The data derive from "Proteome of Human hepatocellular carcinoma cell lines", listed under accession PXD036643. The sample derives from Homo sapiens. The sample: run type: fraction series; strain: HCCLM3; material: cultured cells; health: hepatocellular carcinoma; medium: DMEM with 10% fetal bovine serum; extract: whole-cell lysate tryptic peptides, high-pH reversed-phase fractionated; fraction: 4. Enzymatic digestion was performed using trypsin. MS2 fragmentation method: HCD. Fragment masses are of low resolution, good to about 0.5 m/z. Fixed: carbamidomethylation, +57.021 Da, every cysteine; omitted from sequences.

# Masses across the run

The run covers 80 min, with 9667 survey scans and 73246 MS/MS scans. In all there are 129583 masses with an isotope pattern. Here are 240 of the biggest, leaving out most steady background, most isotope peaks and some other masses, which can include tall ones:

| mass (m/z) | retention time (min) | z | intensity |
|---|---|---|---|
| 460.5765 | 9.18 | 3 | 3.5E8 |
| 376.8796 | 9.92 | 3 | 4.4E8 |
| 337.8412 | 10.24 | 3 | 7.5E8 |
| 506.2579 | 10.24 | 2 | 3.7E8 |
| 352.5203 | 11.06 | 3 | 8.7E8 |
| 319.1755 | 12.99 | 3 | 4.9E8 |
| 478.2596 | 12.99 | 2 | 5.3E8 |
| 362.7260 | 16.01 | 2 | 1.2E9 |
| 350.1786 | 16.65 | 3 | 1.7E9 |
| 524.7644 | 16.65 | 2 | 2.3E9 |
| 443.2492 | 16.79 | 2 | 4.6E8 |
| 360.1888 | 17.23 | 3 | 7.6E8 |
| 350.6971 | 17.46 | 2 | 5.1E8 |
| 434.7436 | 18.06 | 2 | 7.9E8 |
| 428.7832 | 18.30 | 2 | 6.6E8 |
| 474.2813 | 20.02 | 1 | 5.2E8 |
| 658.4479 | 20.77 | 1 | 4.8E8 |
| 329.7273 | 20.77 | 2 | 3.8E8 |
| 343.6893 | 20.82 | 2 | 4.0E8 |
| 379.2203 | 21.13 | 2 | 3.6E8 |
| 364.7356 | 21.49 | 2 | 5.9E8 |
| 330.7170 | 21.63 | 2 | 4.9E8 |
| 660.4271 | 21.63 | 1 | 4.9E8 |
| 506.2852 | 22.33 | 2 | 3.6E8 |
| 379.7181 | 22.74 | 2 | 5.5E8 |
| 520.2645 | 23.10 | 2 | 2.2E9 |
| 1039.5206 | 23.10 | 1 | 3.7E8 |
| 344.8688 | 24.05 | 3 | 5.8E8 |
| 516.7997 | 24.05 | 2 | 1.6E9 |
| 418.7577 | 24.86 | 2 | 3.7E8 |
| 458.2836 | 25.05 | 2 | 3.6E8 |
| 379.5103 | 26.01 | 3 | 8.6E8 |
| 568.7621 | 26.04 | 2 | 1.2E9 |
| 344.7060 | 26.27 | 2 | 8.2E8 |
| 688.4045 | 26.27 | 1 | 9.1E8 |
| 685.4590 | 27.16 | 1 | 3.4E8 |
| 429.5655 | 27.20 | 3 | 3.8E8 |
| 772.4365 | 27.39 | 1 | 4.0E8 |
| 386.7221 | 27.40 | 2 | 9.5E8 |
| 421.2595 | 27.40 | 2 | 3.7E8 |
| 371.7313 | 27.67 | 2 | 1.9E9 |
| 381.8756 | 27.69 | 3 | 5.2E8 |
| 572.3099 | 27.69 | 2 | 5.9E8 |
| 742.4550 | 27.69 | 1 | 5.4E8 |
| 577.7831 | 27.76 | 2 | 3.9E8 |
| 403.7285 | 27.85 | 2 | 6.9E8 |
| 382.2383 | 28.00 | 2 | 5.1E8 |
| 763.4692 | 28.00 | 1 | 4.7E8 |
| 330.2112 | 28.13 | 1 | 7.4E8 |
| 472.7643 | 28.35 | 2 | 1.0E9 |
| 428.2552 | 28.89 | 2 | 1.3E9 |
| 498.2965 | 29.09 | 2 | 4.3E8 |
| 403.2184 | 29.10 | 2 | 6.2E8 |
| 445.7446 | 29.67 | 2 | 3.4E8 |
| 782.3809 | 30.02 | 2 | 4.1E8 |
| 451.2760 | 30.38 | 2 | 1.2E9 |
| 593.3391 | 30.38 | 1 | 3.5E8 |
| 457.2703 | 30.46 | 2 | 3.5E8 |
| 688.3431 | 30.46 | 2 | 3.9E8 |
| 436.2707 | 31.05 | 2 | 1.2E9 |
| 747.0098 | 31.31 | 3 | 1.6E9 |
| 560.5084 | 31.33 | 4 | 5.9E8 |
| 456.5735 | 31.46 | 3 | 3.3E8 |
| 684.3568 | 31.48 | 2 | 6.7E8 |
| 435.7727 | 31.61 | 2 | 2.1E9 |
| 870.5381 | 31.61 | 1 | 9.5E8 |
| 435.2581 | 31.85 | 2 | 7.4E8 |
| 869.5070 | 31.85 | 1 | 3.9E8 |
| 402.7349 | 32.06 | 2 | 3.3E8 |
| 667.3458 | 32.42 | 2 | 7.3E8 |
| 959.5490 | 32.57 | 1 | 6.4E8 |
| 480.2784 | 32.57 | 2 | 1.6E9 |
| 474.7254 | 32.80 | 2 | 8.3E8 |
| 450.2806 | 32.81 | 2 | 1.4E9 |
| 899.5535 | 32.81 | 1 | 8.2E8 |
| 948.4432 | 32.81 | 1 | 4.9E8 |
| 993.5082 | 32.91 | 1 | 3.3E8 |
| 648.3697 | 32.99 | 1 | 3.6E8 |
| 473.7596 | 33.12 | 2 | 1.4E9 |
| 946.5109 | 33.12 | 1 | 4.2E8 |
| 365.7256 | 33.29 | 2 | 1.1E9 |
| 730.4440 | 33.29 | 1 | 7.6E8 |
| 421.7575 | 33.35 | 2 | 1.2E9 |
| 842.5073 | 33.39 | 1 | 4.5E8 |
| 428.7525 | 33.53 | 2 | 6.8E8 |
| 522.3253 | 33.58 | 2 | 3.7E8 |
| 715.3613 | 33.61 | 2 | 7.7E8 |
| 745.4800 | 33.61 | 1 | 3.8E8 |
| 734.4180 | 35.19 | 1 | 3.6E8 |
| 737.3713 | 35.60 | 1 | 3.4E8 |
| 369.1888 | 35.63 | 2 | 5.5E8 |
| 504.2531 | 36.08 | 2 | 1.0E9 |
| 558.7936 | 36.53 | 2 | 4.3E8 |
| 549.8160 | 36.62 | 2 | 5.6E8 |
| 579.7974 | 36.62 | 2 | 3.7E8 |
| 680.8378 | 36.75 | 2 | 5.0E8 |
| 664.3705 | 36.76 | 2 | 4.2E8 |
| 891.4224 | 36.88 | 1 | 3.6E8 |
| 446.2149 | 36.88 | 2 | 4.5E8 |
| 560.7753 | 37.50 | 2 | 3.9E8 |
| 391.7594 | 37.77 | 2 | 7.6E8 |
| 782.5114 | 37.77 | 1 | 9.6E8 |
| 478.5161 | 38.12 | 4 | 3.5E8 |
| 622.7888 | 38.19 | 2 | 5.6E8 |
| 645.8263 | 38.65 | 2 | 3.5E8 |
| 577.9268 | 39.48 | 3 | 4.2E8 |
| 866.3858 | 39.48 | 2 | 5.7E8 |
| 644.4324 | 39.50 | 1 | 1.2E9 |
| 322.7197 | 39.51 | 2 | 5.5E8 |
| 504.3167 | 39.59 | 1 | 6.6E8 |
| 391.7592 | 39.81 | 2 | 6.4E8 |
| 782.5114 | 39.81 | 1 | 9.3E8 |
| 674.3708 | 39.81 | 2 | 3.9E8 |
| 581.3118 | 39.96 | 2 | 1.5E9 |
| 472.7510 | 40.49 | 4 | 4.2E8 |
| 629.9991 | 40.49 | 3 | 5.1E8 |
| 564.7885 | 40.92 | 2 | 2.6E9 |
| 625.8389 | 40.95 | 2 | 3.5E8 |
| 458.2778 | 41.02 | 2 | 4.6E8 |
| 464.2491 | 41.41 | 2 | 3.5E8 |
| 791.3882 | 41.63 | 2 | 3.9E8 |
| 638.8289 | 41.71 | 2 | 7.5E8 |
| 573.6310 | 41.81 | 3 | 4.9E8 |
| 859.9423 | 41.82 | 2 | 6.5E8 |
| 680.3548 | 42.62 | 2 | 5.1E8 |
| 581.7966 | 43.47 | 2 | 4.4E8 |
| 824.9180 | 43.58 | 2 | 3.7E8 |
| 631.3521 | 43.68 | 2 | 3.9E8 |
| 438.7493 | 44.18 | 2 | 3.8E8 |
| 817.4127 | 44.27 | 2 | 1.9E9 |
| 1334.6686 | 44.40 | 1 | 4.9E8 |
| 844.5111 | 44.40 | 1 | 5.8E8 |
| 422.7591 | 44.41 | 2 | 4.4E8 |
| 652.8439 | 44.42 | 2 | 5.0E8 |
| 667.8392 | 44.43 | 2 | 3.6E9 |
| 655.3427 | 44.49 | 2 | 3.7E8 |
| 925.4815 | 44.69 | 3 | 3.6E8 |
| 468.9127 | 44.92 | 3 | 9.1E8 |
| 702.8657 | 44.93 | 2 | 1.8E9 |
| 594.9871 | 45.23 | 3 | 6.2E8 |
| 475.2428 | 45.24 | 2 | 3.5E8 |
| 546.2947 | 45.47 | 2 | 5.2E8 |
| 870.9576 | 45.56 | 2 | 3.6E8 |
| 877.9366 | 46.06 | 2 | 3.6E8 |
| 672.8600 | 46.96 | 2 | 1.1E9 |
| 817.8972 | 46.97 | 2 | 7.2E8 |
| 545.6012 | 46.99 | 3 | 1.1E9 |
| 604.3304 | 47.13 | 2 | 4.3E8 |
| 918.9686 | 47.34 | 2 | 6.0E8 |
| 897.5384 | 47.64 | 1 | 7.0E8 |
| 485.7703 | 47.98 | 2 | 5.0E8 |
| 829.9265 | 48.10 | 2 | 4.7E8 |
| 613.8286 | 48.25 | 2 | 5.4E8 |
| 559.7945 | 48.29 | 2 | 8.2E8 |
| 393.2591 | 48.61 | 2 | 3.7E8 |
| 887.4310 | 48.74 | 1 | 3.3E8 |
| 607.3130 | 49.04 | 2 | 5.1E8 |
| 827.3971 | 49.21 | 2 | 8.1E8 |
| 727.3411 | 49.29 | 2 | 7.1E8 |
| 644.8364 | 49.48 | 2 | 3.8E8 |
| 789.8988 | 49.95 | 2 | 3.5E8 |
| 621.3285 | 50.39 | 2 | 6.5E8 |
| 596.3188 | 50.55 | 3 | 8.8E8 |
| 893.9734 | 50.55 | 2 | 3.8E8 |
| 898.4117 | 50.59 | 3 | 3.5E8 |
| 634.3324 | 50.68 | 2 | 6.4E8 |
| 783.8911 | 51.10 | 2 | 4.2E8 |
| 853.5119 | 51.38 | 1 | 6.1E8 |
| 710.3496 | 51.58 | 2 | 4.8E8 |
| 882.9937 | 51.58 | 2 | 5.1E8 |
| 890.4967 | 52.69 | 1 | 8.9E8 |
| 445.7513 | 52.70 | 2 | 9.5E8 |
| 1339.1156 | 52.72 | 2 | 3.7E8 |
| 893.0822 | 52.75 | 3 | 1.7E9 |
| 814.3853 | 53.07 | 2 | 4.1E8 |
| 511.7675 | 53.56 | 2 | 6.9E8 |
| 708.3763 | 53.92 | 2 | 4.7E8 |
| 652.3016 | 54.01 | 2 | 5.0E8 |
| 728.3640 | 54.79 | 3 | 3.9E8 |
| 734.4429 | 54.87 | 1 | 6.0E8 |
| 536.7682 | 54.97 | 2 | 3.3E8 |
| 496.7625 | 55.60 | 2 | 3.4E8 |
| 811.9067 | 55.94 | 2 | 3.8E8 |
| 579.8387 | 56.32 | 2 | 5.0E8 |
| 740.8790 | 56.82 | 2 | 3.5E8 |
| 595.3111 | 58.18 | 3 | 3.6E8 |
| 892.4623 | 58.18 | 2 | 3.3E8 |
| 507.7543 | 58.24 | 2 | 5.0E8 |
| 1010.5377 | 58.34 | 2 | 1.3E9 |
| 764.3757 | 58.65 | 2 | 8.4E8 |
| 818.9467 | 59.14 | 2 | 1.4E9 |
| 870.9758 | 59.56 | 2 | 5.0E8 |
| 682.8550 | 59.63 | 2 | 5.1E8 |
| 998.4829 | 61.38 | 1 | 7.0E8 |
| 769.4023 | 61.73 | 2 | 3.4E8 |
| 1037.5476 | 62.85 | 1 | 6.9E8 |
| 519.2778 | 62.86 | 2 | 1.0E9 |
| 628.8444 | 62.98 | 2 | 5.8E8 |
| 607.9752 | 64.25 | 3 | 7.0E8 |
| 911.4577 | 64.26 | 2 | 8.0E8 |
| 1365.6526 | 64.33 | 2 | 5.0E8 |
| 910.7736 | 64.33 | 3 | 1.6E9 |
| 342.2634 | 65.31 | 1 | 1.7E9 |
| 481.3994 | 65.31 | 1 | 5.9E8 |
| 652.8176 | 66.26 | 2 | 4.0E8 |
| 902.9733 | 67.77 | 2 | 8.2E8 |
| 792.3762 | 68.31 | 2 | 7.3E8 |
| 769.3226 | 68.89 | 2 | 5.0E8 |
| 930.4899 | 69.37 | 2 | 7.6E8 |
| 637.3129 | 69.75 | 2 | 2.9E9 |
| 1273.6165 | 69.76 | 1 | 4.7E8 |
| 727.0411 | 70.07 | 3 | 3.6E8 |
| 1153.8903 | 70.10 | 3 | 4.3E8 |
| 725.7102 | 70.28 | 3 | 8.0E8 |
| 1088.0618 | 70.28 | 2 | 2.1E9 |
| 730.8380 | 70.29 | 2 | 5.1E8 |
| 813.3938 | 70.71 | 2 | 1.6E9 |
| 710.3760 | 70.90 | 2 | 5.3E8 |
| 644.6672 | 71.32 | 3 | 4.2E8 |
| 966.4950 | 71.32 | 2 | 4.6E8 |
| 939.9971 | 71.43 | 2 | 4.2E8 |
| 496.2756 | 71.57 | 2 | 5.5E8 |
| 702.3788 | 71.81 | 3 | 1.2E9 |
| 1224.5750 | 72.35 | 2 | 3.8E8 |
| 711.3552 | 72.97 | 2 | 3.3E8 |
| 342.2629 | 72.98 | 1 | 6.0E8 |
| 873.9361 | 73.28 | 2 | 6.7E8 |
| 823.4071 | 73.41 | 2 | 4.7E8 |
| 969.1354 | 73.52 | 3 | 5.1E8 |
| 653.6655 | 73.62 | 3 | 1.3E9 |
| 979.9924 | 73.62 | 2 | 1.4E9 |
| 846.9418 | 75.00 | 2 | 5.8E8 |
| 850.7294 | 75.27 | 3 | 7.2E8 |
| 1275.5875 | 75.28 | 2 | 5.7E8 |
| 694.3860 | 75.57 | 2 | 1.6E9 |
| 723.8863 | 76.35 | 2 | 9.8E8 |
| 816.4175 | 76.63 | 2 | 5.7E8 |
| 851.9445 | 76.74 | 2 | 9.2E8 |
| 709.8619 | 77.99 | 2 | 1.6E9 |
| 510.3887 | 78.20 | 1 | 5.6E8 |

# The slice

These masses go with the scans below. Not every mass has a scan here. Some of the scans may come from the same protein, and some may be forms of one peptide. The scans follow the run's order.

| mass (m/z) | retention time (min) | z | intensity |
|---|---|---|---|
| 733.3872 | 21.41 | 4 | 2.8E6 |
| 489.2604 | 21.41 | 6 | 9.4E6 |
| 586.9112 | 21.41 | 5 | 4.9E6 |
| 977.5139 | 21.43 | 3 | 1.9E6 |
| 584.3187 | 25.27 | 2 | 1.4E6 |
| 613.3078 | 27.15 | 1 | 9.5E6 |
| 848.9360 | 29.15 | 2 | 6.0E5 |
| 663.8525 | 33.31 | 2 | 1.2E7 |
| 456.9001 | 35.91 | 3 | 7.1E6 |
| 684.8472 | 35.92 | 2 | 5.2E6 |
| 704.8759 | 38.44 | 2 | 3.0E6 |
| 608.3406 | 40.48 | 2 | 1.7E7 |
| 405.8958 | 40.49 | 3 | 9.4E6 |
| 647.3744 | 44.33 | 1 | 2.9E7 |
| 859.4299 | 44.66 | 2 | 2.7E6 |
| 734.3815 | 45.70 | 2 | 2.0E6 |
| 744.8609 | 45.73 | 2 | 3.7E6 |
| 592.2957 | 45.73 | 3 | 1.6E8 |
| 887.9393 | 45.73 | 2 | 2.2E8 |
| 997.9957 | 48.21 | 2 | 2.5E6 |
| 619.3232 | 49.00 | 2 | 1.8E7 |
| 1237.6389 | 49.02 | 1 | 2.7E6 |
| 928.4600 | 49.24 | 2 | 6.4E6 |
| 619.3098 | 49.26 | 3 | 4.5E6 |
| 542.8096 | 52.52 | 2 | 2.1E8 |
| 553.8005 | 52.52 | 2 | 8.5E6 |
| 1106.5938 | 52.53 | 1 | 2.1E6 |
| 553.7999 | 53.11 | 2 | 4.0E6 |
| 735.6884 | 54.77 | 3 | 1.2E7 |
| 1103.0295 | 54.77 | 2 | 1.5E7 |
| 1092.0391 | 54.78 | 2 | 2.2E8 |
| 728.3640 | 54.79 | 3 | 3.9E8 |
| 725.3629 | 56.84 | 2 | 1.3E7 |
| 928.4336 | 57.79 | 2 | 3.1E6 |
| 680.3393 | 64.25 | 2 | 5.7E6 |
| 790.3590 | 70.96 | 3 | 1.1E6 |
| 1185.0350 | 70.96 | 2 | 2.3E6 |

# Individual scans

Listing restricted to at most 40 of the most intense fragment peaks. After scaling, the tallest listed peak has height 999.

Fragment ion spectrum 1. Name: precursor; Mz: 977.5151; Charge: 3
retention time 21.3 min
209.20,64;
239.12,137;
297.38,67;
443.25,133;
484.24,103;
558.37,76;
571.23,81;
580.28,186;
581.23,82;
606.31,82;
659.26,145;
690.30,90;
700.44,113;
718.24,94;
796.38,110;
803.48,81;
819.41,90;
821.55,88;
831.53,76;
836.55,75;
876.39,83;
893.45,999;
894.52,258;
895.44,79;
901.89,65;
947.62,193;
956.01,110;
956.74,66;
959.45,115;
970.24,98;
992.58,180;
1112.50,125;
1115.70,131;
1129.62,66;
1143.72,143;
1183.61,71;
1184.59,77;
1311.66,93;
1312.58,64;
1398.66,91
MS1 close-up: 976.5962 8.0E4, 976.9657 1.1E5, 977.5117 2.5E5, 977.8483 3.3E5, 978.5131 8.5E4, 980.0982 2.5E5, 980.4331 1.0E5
Putative peptide: VRPHTVEKPVPSSSGGDAHVPHGSQVIR (strong)
Source protein: Presequence protease, mitochondrial (PITRM1, Q5JRX3)
Assigned peaks:
239.12  b2-NH3
558.37  y17-H2O^3+
659.26  y6
690.30  b6
796.38  y7
819.41  b7
876.39  y8-NH3
893.45  y8
901.89  b18^2+
947.62  b8
970.24  b19^2+
992.58  y9 or y20^2+
1115.70  a10
1129.62  y10
1143.72  b10
1183.61  y11-NH3

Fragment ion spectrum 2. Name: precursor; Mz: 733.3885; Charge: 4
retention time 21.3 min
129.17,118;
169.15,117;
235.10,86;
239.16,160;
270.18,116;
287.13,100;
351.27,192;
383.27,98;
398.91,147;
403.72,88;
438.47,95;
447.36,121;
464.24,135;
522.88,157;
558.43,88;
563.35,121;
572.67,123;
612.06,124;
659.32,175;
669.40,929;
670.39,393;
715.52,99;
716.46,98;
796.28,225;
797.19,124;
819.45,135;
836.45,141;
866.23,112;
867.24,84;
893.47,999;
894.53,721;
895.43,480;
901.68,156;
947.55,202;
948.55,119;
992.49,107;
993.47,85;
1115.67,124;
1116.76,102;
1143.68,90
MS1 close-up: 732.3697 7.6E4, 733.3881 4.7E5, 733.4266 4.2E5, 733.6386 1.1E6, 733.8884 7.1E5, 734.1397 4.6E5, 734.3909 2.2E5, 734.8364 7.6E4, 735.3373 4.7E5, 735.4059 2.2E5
The same neutral mass as scan 1, at another charge and at about the same time. Recurring here: that scan's b7, b8, b10, b18^2+, y6, y7 and y8.
Putative peptide: VRPHTVEKPVPSSSGGDAHVPHGSQVIR (strong)
Source protein: Presequence protease, mitochondrial (PITRM1, Q5JRX3)
Assigned peaks:
239.16  b2-NH3
270.18  y2-H2O
398.91  y7^2+
447.36  y8^2+
522.88  b9^2+
563.35  a5 or b10-H2O^2+
659.32  y6
715.52  y14^2+
796.28  y7
797.19  y7 isotope
819.45  b7
866.23  b17^2+
893.47  y8
901.68  b18^2+
947.55  b8
948.55  b8 isotope
992.49  y9 or y20^2+
1115.67  a10
1143.68  b10

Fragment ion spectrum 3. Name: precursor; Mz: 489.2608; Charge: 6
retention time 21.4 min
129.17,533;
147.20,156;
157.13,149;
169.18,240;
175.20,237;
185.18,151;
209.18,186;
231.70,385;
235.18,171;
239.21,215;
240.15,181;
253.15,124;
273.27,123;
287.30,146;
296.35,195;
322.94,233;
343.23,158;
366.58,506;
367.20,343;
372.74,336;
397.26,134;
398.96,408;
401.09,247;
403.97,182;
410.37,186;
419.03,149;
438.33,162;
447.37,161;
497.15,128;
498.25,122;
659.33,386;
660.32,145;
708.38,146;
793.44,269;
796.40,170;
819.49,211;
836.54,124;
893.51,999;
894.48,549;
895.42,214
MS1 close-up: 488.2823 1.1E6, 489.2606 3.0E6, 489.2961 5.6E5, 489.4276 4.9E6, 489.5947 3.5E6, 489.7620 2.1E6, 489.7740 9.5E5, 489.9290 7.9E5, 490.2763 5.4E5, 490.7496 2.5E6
Same neutral mass as scan 1, in a different charge state and at about the same time. Shared peaks include that scan's b7, y6, y7 and y8.
Putative peptide: VRPHTVEKPVPSSSGGDAHVPHGSQVIR (strong)
Source protein: Presequence protease, mitochondrial (PITRM1, Q5JRX3)
Assigned peaks:
157.13  y1-H2O
175.20  y1
239.21  b2-NH3
296.35  b5^2+
398.96  y7^2+
410.37  b7^2+
447.37  y8^2+
659.33  y6
660.32  y6 isotope
796.40  y7
819.49  b7
893.51  y8

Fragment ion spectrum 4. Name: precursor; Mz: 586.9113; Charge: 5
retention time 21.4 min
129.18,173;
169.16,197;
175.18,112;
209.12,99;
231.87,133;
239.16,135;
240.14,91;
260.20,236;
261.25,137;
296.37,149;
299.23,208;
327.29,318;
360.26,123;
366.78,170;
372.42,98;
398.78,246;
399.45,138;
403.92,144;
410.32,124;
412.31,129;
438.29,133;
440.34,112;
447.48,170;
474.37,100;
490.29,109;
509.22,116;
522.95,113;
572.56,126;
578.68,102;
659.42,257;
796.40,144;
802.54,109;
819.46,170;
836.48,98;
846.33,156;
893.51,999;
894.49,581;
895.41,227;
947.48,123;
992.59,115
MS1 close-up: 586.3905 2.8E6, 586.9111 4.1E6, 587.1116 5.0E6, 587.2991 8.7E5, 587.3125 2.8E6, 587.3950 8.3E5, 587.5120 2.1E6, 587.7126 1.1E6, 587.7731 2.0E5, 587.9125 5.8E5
The same neutral mass as scan 3, at another charge and at about the same time. Shared peaks include that scan's b7, b7^2+, y1, y6, y7, y7^2+, y8 and y8^2+.
Putative peptide: VRPHTVEKPVPSSSGGDAHVPHGSQVIR (strong)
Source protein: Presequence protease, mitochondrial (PITRM1, Q5JRX3)
Assigned peaks:
175.18  y1
239.16  b2-NH3
296.37  b5^2+
398.78  y7^2+
410.32  b7^2+
447.48  y8^2+
474.37  b8^2+
490.29  b4
522.95  b9^2+
572.56  b10^2+
659.42  y6
796.40  y7
802.54  y16^2+
819.46  b7
846.33  y17^2+
893.51  y8
947.48  b8
992.59  y9 or y20^2+

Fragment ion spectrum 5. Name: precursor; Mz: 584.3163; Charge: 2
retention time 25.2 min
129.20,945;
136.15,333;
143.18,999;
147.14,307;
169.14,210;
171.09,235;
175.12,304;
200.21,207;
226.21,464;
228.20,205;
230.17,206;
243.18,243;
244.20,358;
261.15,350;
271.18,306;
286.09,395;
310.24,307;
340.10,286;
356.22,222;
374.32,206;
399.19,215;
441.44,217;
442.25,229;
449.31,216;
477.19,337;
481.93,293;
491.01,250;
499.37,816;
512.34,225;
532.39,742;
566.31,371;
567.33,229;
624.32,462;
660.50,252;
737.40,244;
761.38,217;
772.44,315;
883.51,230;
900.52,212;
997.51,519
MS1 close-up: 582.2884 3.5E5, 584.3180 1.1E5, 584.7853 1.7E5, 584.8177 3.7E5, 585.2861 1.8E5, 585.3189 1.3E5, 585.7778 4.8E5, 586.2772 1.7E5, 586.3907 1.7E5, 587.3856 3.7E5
Putative peptide: AVPQNHFLNK (very strong)
Source protein: Cytoskeleton-associated protein 2-like (CKAP2L, Q8IYA6)
Assigned peaks:
143.18  a2
147.14  y1
171.09  b2
243.18  y2-H2O
261.15  y2
356.22  y3-H2O
374.32  y3
499.37  y8^2+
772.44  y6
883.51  y7-NH3
900.52  y7
997.51  y8

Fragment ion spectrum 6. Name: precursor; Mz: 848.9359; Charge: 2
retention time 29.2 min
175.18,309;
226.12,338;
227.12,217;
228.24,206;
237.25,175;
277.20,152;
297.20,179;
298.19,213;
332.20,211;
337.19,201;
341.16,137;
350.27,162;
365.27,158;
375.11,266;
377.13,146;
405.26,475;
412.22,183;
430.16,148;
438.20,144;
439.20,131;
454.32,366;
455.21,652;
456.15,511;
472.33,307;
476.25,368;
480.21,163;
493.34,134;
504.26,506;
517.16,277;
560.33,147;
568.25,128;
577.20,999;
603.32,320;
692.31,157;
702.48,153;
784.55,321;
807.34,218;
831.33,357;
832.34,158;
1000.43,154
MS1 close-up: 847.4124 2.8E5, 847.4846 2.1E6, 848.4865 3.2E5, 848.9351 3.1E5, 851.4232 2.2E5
Putative peptide: unknown

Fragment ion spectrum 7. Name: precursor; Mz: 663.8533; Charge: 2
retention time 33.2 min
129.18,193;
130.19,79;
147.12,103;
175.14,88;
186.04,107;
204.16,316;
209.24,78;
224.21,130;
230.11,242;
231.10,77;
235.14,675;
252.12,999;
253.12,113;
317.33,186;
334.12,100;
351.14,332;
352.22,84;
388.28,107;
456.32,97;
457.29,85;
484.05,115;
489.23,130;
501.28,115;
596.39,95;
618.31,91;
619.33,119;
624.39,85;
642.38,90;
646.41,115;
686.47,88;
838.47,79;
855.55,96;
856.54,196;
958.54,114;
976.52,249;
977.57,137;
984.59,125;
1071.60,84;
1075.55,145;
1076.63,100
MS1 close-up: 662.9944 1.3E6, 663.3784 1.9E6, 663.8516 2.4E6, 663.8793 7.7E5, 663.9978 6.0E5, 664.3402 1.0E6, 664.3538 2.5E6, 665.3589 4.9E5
Putative peptide: NHVSGTLETALGK (very strong)
Source protein: Gasdermin-E (GSDME, O60443)
Assigned peaks:
129.18  y1-H2O
147.12  y1
186.04  y2-H2O
204.16  y2
224.21  a2
235.14  b2-NH3
252.12  b2
317.33  y3
334.12  b3-NH3
351.14  b3
352.22  b3 isotope
388.28  y4
489.23  y5
596.39  b6
618.31  y6
838.47  b8
958.54  y10-H2O
976.52  y10
977.57  y10 isotope
1075.55  y11
1076.63  y11 isotope

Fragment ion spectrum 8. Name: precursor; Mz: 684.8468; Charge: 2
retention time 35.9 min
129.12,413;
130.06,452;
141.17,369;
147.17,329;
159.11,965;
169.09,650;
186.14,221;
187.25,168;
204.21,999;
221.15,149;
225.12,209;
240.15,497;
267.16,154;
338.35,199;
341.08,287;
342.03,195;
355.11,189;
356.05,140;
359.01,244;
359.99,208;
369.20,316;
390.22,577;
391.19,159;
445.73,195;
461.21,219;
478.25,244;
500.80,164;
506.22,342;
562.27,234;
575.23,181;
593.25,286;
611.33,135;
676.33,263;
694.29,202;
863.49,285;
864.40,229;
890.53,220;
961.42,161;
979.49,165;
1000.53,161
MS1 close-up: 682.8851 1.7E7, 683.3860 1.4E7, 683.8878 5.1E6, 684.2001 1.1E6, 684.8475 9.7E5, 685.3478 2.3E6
Putative peptide: PAAEHSTITAWGK (very strong)
Source protein: Nicotinamide phosphoribosyltransferase (NAMPT, P43490)
Assigned peaks:
129.12  y1-H2O
130.06  y1-NH3
141.17  a2
147.17  y1
159.11  imm(W)
169.09  b2
186.14  y2-H2O
204.21  y2
240.15  b3
338.35  y6^2+
369.20  b4
390.22  y3
391.19  y3 isotope
461.21  y4
478.25  a5
500.80  y9^2+
506.22  b5
562.27  y5
575.23  b6-H2O
593.25  b6
694.29  b7
863.49  y8
890.53  b9-H2O
961.42  b10-H2O
979.49  b10
1000.53  y9

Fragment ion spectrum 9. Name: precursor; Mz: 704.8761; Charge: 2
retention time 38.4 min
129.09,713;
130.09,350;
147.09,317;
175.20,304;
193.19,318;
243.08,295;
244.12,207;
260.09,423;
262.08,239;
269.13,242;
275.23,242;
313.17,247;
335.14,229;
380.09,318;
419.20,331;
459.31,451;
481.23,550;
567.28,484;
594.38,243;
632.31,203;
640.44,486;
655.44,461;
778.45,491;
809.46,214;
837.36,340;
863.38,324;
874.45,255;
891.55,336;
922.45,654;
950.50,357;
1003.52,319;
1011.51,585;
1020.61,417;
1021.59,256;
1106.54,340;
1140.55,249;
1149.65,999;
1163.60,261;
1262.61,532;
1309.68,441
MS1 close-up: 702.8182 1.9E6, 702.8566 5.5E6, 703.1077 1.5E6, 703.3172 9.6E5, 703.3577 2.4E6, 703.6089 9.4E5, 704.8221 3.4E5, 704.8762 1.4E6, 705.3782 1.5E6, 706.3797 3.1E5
Putative peptide: unidentified

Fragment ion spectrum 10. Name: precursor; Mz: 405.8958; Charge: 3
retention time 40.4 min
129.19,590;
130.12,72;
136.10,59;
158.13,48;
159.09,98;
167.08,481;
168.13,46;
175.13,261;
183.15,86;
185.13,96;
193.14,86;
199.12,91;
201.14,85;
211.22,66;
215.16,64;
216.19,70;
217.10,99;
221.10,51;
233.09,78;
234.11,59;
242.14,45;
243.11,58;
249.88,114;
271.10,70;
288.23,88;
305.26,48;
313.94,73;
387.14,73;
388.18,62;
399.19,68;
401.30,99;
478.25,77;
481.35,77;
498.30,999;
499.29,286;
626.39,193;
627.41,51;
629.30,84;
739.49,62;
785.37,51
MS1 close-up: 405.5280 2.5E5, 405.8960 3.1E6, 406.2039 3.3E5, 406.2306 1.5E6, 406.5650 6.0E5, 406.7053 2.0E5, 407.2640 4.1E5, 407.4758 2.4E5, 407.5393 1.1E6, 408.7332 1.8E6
Putative peptide: EMTDIKPILR (very strong)
Source protein: Presequence protease, mitochondrial (PITRM1, Q5JRX3)
Assigned peaks:
158.13  y1-NH3
175.13  y1
201.14  y3^2+
233.09  a2
243.11  b2-H2O
249.88  y4^2+
288.23  y2
313.94  y5^2+
401.30  y3
478.25  y8^2+
481.35  y4-NH3
498.30  y4
499.29  y4 isotope
626.39  y5
627.41  y5 isotope
739.49  y6

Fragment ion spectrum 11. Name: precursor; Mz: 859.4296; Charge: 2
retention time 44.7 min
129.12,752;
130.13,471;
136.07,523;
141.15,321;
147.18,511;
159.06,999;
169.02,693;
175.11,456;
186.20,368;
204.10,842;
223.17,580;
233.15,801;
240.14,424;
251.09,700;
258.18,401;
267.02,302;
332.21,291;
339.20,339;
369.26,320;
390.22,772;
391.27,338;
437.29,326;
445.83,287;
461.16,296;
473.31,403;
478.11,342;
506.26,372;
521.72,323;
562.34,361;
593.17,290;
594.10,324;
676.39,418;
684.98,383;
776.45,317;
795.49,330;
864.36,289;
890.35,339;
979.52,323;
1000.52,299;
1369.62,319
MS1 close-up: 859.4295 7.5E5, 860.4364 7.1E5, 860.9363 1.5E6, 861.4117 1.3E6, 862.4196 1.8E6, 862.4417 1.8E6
Compared with scan 8, the neutral mass is about 349.17 Da heavier. The peaks in common include that scan's y1, y2, y3, y4, y5 and y9.
Putative peptide: YSVPAAEHSTITAWGK (very strong)
Source protein: Nicotinamide phosphoribosyltransferase (NAMPT, P43490)
Assigned peaks:
129.12  y1-H2O
147.18  y1
159.06  imm(W)
186.20  y2-H2O
204.10  y2
223.17  a2
233.15  b2-H2O
251.09  b2
332.21  b3-H2O
390.22  y3
461.16  y4
562.34  y5
684.98  y13^2+
776.45  y7
1000.52  y9

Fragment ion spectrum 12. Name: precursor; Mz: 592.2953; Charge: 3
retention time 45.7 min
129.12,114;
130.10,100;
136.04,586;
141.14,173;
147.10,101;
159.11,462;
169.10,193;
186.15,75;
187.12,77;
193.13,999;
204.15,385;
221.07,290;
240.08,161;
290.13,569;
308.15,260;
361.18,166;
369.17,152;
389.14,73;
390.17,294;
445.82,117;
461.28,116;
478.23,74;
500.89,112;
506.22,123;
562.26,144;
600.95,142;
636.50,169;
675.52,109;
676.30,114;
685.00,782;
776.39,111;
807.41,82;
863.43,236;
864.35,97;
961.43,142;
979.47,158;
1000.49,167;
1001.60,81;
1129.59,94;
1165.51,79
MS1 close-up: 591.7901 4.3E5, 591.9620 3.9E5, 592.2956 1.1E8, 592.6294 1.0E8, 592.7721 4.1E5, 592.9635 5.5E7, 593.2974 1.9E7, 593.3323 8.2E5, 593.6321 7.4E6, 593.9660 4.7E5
Compared with scan 11, this peptide measures about 57.02 Da heavier. Shared peaks include that scan's y1, y2, y3, y4, y5, y7, y9 and y13^2+. Moved by the same mass: that scan's b2 to 308.15 (b3 here).
Putative peptide: GYSVPAAEHSTITAWGK (very strong)
Source protein: Nicotinamide phosphoribosyltransferase (NAMPT, P43490)
Assigned peaks:
129.12  y1-H2O
136.04  imm(Y)
147.10  y1
159.11  imm(W)
186.15  y2-H2O
187.12  y2-NH3
193.13  a2
204.15  y2
221.07  b2
290.13  b3-H2O
308.15  b3
389.14  b4-H2O
390.17  y3
461.28  y4
500.89  y9^2+
562.26  y5
600.95  y11^2+
636.50  y12^2+
676.30  y13-NH3^2+ or y13-H2O^2+
685.00  y13^2+
776.39  y7
863.43  y8
864.35  y8 isotope
1000.49  y9
1001.60  y9 isotope
1129.59  y10

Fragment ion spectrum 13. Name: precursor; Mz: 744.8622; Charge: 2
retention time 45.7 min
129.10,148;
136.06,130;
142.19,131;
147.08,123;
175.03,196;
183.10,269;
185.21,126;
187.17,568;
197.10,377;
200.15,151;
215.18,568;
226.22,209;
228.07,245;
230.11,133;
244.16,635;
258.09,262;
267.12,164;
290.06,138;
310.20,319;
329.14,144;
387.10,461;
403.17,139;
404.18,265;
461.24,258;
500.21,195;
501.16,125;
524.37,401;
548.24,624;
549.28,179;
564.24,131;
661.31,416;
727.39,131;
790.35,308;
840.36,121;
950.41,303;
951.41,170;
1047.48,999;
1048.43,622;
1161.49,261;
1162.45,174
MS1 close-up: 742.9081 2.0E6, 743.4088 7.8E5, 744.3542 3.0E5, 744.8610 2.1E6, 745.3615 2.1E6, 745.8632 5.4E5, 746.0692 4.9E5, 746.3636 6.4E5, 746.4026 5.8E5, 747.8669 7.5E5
Putative peptide: LTINPCEISGCPK (very strong)
Source protein: Proteasome activator complex subunit 4 (PSME4, Q14997)
Assigned peaks:
129.10  y1-H2O
147.08  y1
187.17  a2
197.10  b2-H2O
215.18  b2
226.22  y2-H2O
244.16  y2
310.20  b3-H2O
404.18  y3
461.24  y4
524.37  y9^2+
548.24  y5
549.28  y5 isotope
661.31  y6
790.35  y7
950.41  y8
951.41  y8 isotope
1047.48  y9
1048.43  y9 isotope
1161.49  y10
1162.45  y10 isotope

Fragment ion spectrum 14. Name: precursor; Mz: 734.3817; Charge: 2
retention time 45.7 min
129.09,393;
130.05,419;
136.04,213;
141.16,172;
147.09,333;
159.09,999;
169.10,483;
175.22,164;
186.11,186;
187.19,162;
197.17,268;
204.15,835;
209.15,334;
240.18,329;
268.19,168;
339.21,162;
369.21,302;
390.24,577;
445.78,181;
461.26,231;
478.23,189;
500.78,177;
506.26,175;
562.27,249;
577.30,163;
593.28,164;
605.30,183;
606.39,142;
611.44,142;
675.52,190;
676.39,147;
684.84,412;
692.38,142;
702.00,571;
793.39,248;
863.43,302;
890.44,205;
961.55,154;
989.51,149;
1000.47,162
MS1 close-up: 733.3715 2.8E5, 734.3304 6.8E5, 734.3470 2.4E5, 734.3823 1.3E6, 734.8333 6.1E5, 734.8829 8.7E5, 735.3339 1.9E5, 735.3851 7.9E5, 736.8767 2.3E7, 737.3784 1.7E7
Against scan 8, this peptide measures about 99.07 Da heavier. The peaks in common include that scan's y1, y2, y3, y4, y5, y8, y9 and y9^2+. Shifted by that mass: scan 8's b2 to 268.19 (b3 here), b3 to 339.21 (b4 here), b5 to 605.30 (b6 here), b6 to 692.38 (b7 here), b7 to 793.39 (b8 here).
Putative peptide: VPAAEHSTITAWGK (very strong)
Source protein: Nicotinamide phosphoribosyltransferase (NAMPT, P43490)
Assigned peaks:
129.09  y1-H2O
130.05  y1-NH3
147.09  y1
159.09  imm(W)
169.10  a2
186.11  y2-H2O
197.17  b2
204.15  y2
240.18  a3
268.19  b3
339.21  b4
390.24  y3
461.26  y4
500.78  y9^2+
562.27  y5
577.30  a6
605.30  b6
675.52  y6
684.84  y13^2+
692.38  b7
793.39  b8
863.43  y8
989.51  b10-H2O
1000.47  y9

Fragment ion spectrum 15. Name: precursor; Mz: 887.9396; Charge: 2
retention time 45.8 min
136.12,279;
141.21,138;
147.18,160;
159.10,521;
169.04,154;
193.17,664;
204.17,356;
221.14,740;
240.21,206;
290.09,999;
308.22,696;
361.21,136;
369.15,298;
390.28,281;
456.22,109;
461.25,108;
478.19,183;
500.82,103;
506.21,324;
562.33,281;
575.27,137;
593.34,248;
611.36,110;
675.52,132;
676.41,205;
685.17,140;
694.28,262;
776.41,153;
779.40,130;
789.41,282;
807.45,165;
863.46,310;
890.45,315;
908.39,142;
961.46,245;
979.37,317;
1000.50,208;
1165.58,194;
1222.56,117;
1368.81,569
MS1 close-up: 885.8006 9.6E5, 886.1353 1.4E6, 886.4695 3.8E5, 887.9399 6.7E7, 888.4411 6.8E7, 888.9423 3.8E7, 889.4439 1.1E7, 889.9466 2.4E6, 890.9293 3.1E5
The same neutral mass as scan 12, at another charge and at about the same time. Recurring here: scan 12's y3, y4, y5, y7, y8, y9, y9^2+ and y13^2+.
Putative peptide: GYSVPAAEHSTITAWGK (very strong)
Source protein: Nicotinamide phosphoribosyltransferase (NAMPT, P43490)
Assigned peaks:
136.12  imm(Y)
147.18  y1
159.10  imm(W)
193.17  a2
204.17  y2
221.14  b2
290.09  b3-H2O
308.22  b3
390.28  y3
461.25  y4
500.82  y9^2+
562.33  y5
575.27  b6
675.52  y6
685.17  y13^2+
776.41  y7
863.46  y8
1000.50  y9
1368.81  y13

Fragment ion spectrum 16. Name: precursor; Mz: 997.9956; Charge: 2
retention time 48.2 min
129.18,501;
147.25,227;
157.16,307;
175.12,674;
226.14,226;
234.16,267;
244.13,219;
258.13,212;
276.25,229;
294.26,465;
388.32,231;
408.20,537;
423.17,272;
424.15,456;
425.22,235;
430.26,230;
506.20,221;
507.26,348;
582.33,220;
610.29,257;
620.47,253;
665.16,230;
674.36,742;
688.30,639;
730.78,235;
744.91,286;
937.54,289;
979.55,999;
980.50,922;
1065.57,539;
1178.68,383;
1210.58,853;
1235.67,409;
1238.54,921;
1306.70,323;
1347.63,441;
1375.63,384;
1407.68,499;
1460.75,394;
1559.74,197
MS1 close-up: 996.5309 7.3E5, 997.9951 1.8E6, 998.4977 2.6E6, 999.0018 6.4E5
Putative peptide: unassigned

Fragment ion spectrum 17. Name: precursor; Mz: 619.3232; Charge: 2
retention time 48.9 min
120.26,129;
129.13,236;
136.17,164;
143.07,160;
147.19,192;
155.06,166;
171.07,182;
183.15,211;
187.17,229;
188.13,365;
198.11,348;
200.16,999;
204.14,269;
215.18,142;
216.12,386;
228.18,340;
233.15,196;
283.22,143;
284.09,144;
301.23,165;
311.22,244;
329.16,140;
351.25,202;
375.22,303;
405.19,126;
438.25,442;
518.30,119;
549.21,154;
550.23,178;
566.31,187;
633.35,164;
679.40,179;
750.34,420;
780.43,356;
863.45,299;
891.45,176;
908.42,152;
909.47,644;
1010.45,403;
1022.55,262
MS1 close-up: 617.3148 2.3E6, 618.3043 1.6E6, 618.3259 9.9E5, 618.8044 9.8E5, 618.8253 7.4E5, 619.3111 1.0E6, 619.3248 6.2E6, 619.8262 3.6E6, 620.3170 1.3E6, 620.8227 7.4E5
Putative peptide: NTIETLQSFGK (very strong)
Source protein: Presequence protease, mitochondrial (PITRM1, Q5JRX3)
Assigned peaks:
129.13  y1-H2O
147.19  y1
187.17  y2-NH3
188.13  a2
198.11  b2-H2O
204.14  y2
216.12  b2
301.23  a3
311.22  b3-H2O
329.16  b3
351.25  y3
438.25  y4
549.21  y5-NH3
566.31  y5
679.40  y6
780.43  y7
891.45  y8-H2O
909.47  y8
1022.55  y9

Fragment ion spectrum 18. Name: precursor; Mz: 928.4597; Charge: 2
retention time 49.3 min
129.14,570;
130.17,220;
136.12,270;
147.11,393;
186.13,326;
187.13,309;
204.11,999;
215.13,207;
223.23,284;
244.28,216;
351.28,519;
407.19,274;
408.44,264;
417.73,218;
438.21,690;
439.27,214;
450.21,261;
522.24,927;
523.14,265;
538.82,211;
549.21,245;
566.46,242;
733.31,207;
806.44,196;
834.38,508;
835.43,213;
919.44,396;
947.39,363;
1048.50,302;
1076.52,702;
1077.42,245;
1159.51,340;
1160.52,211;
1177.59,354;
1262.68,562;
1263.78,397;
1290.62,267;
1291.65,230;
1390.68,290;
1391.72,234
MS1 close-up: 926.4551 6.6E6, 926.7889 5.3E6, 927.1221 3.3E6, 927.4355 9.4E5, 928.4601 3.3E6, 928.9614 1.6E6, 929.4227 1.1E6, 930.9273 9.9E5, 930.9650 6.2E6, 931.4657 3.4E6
Compared with scan 17, this peptide measures about 618.27 Da heavier. The peaks in common include scan 17's y1, y2, y3, y4 and y5. Moved by the same mass: that scan's b2 to 834.38 (b7 here), b3 to 947.39 (b8 here).
Putative peptide: SYRDPNTIETLQSFGK (very strong)
Source protein: Presequence protease, mitochondrial (PITRM1, Q5JRX3)
Assigned peaks:
129.14  y1-H2O
136.12  imm(Y)
147.11  y1
186.13  y2-H2O
204.11  y2
223.23  a2
351.28  y3
407.19  b3
438.21  y4
439.27  y4 isotope
522.24  b4
523.14  b4 isotope
538.82  b9^2+
549.21  y5-NH3
566.46  y5
733.31  b6
806.44  a7
834.38  b7
835.43  b7 isotope
919.44  precursor-H2O^2+
947.39  b8
1076.52  b9
1077.42  b9 isotope
1159.51  b10-H2O
1177.59  b10
1290.62  b11
1291.65  b11 isotope
1390.68  a12

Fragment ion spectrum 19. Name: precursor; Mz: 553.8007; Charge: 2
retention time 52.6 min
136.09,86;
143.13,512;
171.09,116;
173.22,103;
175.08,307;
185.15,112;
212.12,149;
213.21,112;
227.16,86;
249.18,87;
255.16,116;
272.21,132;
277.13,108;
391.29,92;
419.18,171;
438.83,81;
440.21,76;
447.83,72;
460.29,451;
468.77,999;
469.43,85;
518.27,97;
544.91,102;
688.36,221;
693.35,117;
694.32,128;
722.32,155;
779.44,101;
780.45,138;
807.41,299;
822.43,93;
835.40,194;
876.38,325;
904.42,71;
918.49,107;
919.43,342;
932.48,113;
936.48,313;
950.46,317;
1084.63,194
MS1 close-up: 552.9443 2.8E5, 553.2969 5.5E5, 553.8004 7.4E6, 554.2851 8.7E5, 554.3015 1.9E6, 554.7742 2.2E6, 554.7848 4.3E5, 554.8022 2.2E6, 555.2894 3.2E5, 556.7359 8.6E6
Putative peptide: AVPEGFVIPR + a sodium ion in place of a proton (+21.982 Da) (site open) (strong)
Source protein: Nicotinamide phosphoribosyltransferase (NAMPT, P43490)
Assigned peaks:
143.13  a2
171.09  b2
175.08  y1
255.16  y2-NH3
272.21  y2
419.18  b4
468.77  y8^2+
518.27  y9^2+
544.91  precursor-H2O^2+
688.36  y6
694.32  a7
722.32  b7
807.41  a8
822.43  y7-NH3
835.40  b8
904.42  a9
918.49  y8-H2O
919.43  y8-NH3
932.48  b9
936.48  y8

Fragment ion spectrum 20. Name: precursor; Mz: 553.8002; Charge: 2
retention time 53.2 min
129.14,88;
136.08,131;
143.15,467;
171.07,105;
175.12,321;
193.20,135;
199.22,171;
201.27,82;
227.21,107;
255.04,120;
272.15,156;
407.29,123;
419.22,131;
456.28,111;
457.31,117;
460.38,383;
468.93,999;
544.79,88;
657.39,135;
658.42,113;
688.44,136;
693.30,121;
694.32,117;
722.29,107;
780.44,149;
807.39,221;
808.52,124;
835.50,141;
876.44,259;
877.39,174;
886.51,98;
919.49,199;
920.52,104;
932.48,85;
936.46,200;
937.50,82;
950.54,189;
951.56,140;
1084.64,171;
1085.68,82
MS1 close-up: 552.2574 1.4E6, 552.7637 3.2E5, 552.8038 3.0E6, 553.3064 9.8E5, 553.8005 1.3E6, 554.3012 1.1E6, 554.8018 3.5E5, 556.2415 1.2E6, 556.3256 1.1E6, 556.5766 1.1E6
The same precursor as scan 19. Recurring here: that scan's b7, b8, b9, y1, y2, y6, y8 and y8^2+.
Putative peptide: AVPEGFVIPR, carrying a sodium ion in place of a proton (+21.982 Da) at an undetermined site (strong)
Source protein: Nicotinamide phosphoribosyltransferase (NAMPT, P43490)
Assigned peaks:
143.15  a2
171.07  b2
175.12  y1
272.15  y2
419.22  b4
468.93  y8^2+
544.79  precursor-H2O^2+
688.44  y6
722.29  b7
835.50  b8
919.49  y8-NH3
920.52  y8-NH3 isotope
932.48  b9
936.46  y8
937.50  y8 isotope

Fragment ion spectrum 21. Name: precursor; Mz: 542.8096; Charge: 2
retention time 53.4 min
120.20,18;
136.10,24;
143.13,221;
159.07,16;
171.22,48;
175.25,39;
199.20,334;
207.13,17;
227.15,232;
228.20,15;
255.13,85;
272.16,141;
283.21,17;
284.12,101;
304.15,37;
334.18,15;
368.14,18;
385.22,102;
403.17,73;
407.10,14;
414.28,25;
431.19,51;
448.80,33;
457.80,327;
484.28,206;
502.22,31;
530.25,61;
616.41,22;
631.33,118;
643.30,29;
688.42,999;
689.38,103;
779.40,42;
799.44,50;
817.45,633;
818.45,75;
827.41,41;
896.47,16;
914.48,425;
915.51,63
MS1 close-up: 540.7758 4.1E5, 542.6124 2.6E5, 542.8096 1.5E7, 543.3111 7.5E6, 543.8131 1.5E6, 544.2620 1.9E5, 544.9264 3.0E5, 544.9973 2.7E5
Against scan 20, the neutral mass is about 21.98 Da lighter. The peaks in common include that scan's b2, y1, y2 and y6. Moved by the same mass, divided by the ion's charge: that scan's y8 to 914.48, y8^2+ to 457.80.
Putative peptide: AVPEGFVIPR (very strong)
Source protein: Nicotinamide phosphoribosyltransferase (NAMPT, P43490)
Assigned peaks:
143.13  a2
171.22  b2
175.25  y1
255.13  y2-NH3
272.16  y2
385.22  y3
448.80  y8-H2O^2+
457.80  y8^2+
484.28  y4
631.33  y5
688.42  y6
689.38  y6 isotope
799.44  y7-H2O
817.45  y7
818.45  y7 isotope
896.47  y8-H2O
914.48  y8
915.51  y8 isotope

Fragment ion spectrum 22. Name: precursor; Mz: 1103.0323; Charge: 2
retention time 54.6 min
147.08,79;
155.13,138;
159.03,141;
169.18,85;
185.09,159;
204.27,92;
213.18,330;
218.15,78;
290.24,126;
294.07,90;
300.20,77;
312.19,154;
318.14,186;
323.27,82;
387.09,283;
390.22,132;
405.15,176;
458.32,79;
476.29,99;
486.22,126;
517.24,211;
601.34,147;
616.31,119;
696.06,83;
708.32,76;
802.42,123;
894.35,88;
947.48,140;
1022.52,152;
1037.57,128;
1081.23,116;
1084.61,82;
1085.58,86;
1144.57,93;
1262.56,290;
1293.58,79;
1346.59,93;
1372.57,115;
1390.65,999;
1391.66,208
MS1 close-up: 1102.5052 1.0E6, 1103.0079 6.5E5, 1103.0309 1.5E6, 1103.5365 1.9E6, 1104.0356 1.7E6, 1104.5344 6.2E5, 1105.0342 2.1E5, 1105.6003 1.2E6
Putative peptide: DPVPGYSVPAAEHSTITAWGK with a sodium ion in place of a proton (+21.982 Da); the site is not settled (weak)
Source protein: Nicotinamide phosphoribosyltransferase (NAMPT, P43490), if the peptide is right
Assigned peaks:
147.08  y1
159.03  imm(W)
185.09  a2
204.27  y2
213.18  b2
294.07  b3-H2O
312.19  b3
390.22  y3
601.34  a6
696.06  y13^2+
894.35  b9-H2O
947.48  y18^2+
1293.58  y12
1390.65  y13
1391.66  y13 isotope

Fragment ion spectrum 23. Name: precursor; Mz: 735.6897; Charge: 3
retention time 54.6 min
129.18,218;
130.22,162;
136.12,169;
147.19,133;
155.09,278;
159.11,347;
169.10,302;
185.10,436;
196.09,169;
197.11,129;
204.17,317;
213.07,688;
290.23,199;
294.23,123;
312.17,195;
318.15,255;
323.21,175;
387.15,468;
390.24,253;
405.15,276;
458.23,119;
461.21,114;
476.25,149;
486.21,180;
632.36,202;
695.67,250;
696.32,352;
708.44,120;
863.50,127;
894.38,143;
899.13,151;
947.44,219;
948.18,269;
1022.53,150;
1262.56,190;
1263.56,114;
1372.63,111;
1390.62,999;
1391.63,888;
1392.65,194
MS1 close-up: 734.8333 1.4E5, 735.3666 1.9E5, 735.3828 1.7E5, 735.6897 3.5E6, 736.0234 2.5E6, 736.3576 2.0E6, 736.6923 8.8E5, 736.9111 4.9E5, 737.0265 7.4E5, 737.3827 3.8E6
Putative peptide: DPVPGYSVPAAEHSTITAWGK plus a sodium ion in place of a proton (+21.982 Da), site not determined (weak)
Source protein: Nicotinamide phosphoribosyltransferase (NAMPT, P43490), if the peptide is right
Assigned peaks:
129.18  y1-H2O
136.12  imm(Y)
147.19  y1
159.11  imm(W)
185.10  a2
204.17  y2
213.07  b2
294.23  b3-H2O
312.17  b3
390.24  y3
461.21  y4
632.36  y18^3+
696.32  y13^2+
863.50  y8
894.38  b9-H2O
899.13  y17^2+
947.44  y18^2+
1372.63  y13-H2O
1390.62  y13
1391.63  y13 isotope

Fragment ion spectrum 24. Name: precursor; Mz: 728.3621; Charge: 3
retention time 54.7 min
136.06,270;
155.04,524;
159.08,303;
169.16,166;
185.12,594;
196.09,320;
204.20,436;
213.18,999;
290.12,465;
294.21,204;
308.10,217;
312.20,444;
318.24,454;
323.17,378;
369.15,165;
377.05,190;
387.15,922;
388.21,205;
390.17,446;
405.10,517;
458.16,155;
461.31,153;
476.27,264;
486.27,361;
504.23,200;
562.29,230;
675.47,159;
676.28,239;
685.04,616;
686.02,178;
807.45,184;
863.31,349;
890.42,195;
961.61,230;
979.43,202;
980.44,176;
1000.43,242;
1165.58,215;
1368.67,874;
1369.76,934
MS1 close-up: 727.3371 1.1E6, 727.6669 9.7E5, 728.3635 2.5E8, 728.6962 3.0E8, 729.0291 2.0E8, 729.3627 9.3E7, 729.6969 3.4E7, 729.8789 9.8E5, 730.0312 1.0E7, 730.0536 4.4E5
Compared with scan 15, this peptide measures about 408.20 Da heavier. Shared peaks include that scan's y3, y4, y5, y6, y8, y9, y13 and y13^2+.
Putative peptide: DPVPGYSVPAAEHSTITAWGK (very strong)
Source protein: Nicotinamide phosphoribosyltransferase (NAMPT, P43490)
Assigned peaks:
136.06  imm(Y)
159.08  imm(W)
185.12  a2
204.20  y2
213.18  b2
294.21  b3-H2O
312.20  b3
390.17  y3
461.31  y4
562.29  y5
675.47  y6
676.28  y13-NH3^2+ or y13-H2O^2+
685.04  y13^2+
863.31  y8
1000.43  y9
1165.58  b12-H2O
1368.67  y13
1369.76  y13 isotope

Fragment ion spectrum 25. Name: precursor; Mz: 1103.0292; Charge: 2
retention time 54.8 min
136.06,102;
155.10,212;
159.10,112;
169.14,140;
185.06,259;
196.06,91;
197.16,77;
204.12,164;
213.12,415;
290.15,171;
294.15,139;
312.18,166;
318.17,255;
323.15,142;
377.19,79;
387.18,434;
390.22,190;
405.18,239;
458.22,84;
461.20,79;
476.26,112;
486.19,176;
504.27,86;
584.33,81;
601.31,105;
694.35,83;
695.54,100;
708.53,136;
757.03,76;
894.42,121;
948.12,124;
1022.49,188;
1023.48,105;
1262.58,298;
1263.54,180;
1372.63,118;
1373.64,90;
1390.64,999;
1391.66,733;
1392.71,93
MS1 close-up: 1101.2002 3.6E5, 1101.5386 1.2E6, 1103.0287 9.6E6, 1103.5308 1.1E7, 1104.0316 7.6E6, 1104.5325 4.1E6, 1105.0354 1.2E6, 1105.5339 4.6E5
Putative peptide: unassigned

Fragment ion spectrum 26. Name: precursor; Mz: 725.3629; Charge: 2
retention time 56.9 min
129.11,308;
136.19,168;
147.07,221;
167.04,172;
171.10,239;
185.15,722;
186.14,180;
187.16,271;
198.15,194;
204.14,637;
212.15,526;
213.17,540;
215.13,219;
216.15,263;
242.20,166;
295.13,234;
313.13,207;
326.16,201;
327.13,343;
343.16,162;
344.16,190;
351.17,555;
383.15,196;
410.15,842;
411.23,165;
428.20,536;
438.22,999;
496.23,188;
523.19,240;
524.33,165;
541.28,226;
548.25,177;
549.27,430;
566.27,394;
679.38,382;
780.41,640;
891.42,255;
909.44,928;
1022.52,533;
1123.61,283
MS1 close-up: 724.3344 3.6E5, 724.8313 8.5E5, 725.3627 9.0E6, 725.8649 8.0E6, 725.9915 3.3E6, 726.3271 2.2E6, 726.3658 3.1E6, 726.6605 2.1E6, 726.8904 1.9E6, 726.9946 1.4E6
Relative to scan 17, the neutral mass is about 212.08 Da heavier. The peaks in common include that scan's y2, y3, y4, y5, y6, y7, y8 and y9. Moved by the same mass: that scan's b2 to 428.20 (b4 here), b3 to 541.28 (b5 here).
Putative peptide: DPNTIETLQSFGK (very strong)
Source protein: Presequence protease, mitochondrial (PITRM1, Q5JRX3)
Assigned peaks:
129.11  y1-H2O
147.07  y1
185.15  a2
187.16  y2-NH3
204.14  y2
213.17  b2
327.13  b3
351.17  y3
410.15  b4-H2O
428.20  b4
438.22  y4
523.19  b5-H2O
541.28  b5
548.25  y5-H2O
549.27  y5-NH3
566.27  y5
679.38  y6
780.41  y7
891.42  y8-H2O
909.44  y8
1022.52  y9
1123.61  y10

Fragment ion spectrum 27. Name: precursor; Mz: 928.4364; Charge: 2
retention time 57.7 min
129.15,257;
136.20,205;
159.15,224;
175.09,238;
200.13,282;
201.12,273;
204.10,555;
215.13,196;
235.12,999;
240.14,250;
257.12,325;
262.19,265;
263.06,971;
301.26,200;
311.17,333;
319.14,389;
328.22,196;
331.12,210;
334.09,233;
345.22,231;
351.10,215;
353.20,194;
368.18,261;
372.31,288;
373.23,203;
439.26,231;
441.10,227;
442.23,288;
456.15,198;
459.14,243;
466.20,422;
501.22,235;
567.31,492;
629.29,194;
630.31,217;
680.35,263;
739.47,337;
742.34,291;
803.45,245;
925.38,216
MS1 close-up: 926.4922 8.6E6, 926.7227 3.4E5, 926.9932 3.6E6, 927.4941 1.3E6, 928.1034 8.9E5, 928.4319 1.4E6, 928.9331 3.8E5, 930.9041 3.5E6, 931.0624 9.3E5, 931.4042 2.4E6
Putative peptide: DFAQQQAMQQLTFDGK (strong)
Source protein: pre-mRNA 3' end processing protein WDR33 (WDR33, Q9C0J8)
Assigned peaks:
129.15  y1-H2O
204.10  y2
235.12  a2
263.06  b2
319.14  y3
334.09  b3
466.20  y4
567.31  y5
680.35  y6

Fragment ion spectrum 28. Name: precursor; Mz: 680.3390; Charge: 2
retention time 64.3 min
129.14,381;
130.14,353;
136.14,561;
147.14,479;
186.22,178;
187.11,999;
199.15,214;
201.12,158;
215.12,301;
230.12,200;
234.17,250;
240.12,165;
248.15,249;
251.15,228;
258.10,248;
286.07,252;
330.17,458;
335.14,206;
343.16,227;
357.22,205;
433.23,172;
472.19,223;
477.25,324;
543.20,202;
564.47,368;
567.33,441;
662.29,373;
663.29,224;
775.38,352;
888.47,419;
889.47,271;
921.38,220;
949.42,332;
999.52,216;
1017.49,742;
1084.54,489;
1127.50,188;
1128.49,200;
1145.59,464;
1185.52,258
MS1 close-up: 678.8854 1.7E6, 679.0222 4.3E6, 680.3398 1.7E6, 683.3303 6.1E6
Putative peptide: no reliable match

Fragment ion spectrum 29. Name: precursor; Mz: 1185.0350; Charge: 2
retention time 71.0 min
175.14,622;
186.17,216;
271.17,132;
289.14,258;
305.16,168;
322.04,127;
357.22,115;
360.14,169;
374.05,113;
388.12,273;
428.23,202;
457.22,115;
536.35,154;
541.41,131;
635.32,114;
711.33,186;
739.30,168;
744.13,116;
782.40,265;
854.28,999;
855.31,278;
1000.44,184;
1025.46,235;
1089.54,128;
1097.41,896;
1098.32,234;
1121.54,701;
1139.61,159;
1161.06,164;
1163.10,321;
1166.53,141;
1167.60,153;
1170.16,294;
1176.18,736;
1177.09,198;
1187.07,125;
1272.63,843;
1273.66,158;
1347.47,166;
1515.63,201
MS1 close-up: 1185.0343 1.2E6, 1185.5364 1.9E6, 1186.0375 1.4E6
Putative peptide: SSNVLSEDQDSYLCNVTLFR plus a sodium ion in place of a proton (+21.982 Da), site not determined (strong)
Source protein: V-type proton ATPase subunit C 1 (ATP6V1C1, P21283)
Assigned peaks:
175.14  y1
271.17  b3-H2O
289.14  b3
305.16  y2-NH3
322.04  y2
360.14  a4
388.12  b4
536.35  y4
635.32  y5
711.33  a7
739.30  b7
854.28  b8
855.31  b8 isotope
1097.41  b10
1098.32  b10 isotope
1166.53  b11-H2O
1167.60  y9-H2O
1176.18  precursor-H2O^2+
1272.63  y10
1273.66  y10 isotope
1347.47  b12
1515.63  y12

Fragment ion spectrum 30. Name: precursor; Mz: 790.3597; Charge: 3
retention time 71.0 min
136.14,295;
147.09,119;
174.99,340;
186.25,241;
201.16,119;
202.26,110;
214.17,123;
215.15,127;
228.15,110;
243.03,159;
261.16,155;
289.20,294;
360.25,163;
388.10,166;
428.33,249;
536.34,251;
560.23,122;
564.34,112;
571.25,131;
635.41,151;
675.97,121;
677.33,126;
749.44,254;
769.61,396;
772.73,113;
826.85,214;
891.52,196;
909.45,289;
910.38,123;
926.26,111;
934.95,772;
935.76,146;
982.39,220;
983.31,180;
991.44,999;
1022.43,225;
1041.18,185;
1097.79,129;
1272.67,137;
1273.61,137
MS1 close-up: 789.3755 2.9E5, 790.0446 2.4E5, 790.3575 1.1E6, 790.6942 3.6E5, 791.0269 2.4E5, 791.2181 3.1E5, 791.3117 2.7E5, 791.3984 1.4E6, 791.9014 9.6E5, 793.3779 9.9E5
Same neutral mass as scan 29, in a different charge state and at about the same time. A modification may sit on another residue here, which would move the fragments between the two sites. Recurring here: scan 29's b3, b4, y4, y5 and y10.
Putative peptide: SSNVLSEDQDSYLCNVTLFR with a sodium ion in place of a proton (+21.982 Da); the site is not settled (strong)
Source protein: V-type proton ATPase subunit C 1 (ATP6V1C1, P21283)
Assigned peaks:
136.14  imm(Y)
147.09  a2
174.99  b2 or y1
261.16  a3
289.20  b3
388.10  b4
536.34  y4
571.25  b6-NH3
635.41  y5
749.44  y6
826.85  y13^2+
891.52  y14^2+
909.45  y7
910.38  y7 isotope
934.95  y15^2+
982.39  b9
991.44  y16^2+
1022.43  y8
1041.18  y17^2+
1097.79  b19^2+ or y18^2+
1272.67  y10
1273.61  y10 isotope

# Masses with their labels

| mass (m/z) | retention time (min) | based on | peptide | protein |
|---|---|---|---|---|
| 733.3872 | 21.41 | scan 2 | VRPHTVEKPVPSSSGGDAHVPHGSQVIR | PITRM1 |
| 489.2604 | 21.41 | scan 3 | VRPHTVEKPVPSSSGGDAHVPHGSQVIR | PITRM1 |
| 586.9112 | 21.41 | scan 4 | VRPHTVEKPVPSSSGGDAHVPHGSQVIR | PITRM1 |
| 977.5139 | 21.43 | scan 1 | VRPHTVEKPVPSSSGGDAHVPHGSQVIR | PITRM1 |
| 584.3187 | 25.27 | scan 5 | AVPQNHFLNK | CKAP2L |
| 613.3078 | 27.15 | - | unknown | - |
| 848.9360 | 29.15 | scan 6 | unknown | - |
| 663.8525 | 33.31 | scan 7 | NHVSGTLETALGK | GSDME |
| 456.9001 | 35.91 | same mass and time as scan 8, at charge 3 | PAAEHSTITAWGK | NAMPT |
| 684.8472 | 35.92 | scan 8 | PAAEHSTITAWGK | NAMPT |
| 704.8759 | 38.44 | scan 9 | unknown | - |
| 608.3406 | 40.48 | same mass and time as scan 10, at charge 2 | EMTDIKPILR | PITRM1 |
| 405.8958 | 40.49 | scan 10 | EMTDIKPILR | PITRM1 |
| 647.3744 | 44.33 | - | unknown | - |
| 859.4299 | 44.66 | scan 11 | YSVPAAEHSTITAWGK | NAMPT |
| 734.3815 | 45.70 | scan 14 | VPAAEHSTITAWGK | NAMPT |
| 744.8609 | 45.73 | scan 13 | LTINPCEISGCPK | PSME4 |
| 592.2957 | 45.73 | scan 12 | GYSVPAAEHSTITAWGK | NAMPT |
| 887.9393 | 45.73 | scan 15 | GYSVPAAEHSTITAWGK | NAMPT |
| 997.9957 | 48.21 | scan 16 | unknown | - |
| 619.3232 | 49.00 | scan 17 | NTIETLQSFGK | PITRM1 |
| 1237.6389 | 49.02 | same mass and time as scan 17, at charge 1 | NTIETLQSFGK | PITRM1 |
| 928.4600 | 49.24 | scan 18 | SYRDPNTIETLQSFGK | PITRM1 |
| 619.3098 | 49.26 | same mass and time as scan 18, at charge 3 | SYRDPNTIETLQSFGK | PITRM1 |
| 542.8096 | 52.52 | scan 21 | AVPEGFVIPR | NAMPT |
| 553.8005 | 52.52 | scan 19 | AVPEGFVIPR and a sodium ion in place of a proton (+21.982 Da), position not fixed by the fragments | NAMPT |
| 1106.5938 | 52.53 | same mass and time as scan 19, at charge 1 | AVPEGFVIPR with a sodium ion in place of a proton (+21.982 Da); the site is not settled | NAMPT |
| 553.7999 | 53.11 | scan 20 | AVPEGFVIPR + a sodium ion in place of a proton (+21.982 Da) (site open) | NAMPT |
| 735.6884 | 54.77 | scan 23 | DPVPGYSVPAAEHSTITAWGK + a sodium ion in place of a proton (+21.982 Da) (site open) (only a guess) | NAMPT, if the peptide is right |
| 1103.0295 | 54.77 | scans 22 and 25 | DPVPGYSVPAAEHSTITAWGK with a sodium ion in place of a proton (+21.982 Da); the site is not settled (only a guess) | NAMPT, if the peptide is right |
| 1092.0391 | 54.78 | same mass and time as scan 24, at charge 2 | DPVPGYSVPAAEHSTITAWGK | NAMPT |
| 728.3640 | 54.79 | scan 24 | DPVPGYSVPAAEHSTITAWGK | NAMPT |
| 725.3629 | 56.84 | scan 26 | DPNTIETLQSFGK | PITRM1 |
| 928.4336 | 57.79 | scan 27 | DFAQQQAMQQLTFDGK | WDR33 |
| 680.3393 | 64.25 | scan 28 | unknown | - |
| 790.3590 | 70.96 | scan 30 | SSNVLSEDQDSYLCNVTLFR plus a sodium ion in place of a proton (+21.982 Da), site not determined | ATP6V1C1 |
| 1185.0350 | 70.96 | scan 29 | SSNVLSEDQDSYLCNVTLFR plus a sodium ion in place of a proton (+21.982 Da), site not determined | ATP6V1C1 |

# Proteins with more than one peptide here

- Scans 1, 2, 3, 4, 10, 17, 18 and 26: 5 peptides of Presequence protease, mitochondrial (PITRM1, Q5JRX3). These scans cover residues 754-763, 813-840 and 922-937 of its 1037 residues.
- Scans 8, 11, 12, 14, 15, 19, 20, 21 and 24: 6 peptides of Nicotinamide phosphoribosyltransferase (NAMPT, P43490). These scans cover residues 118-127 and 235-255 of its 491 residues. Scans 22 and 23 may belong here too.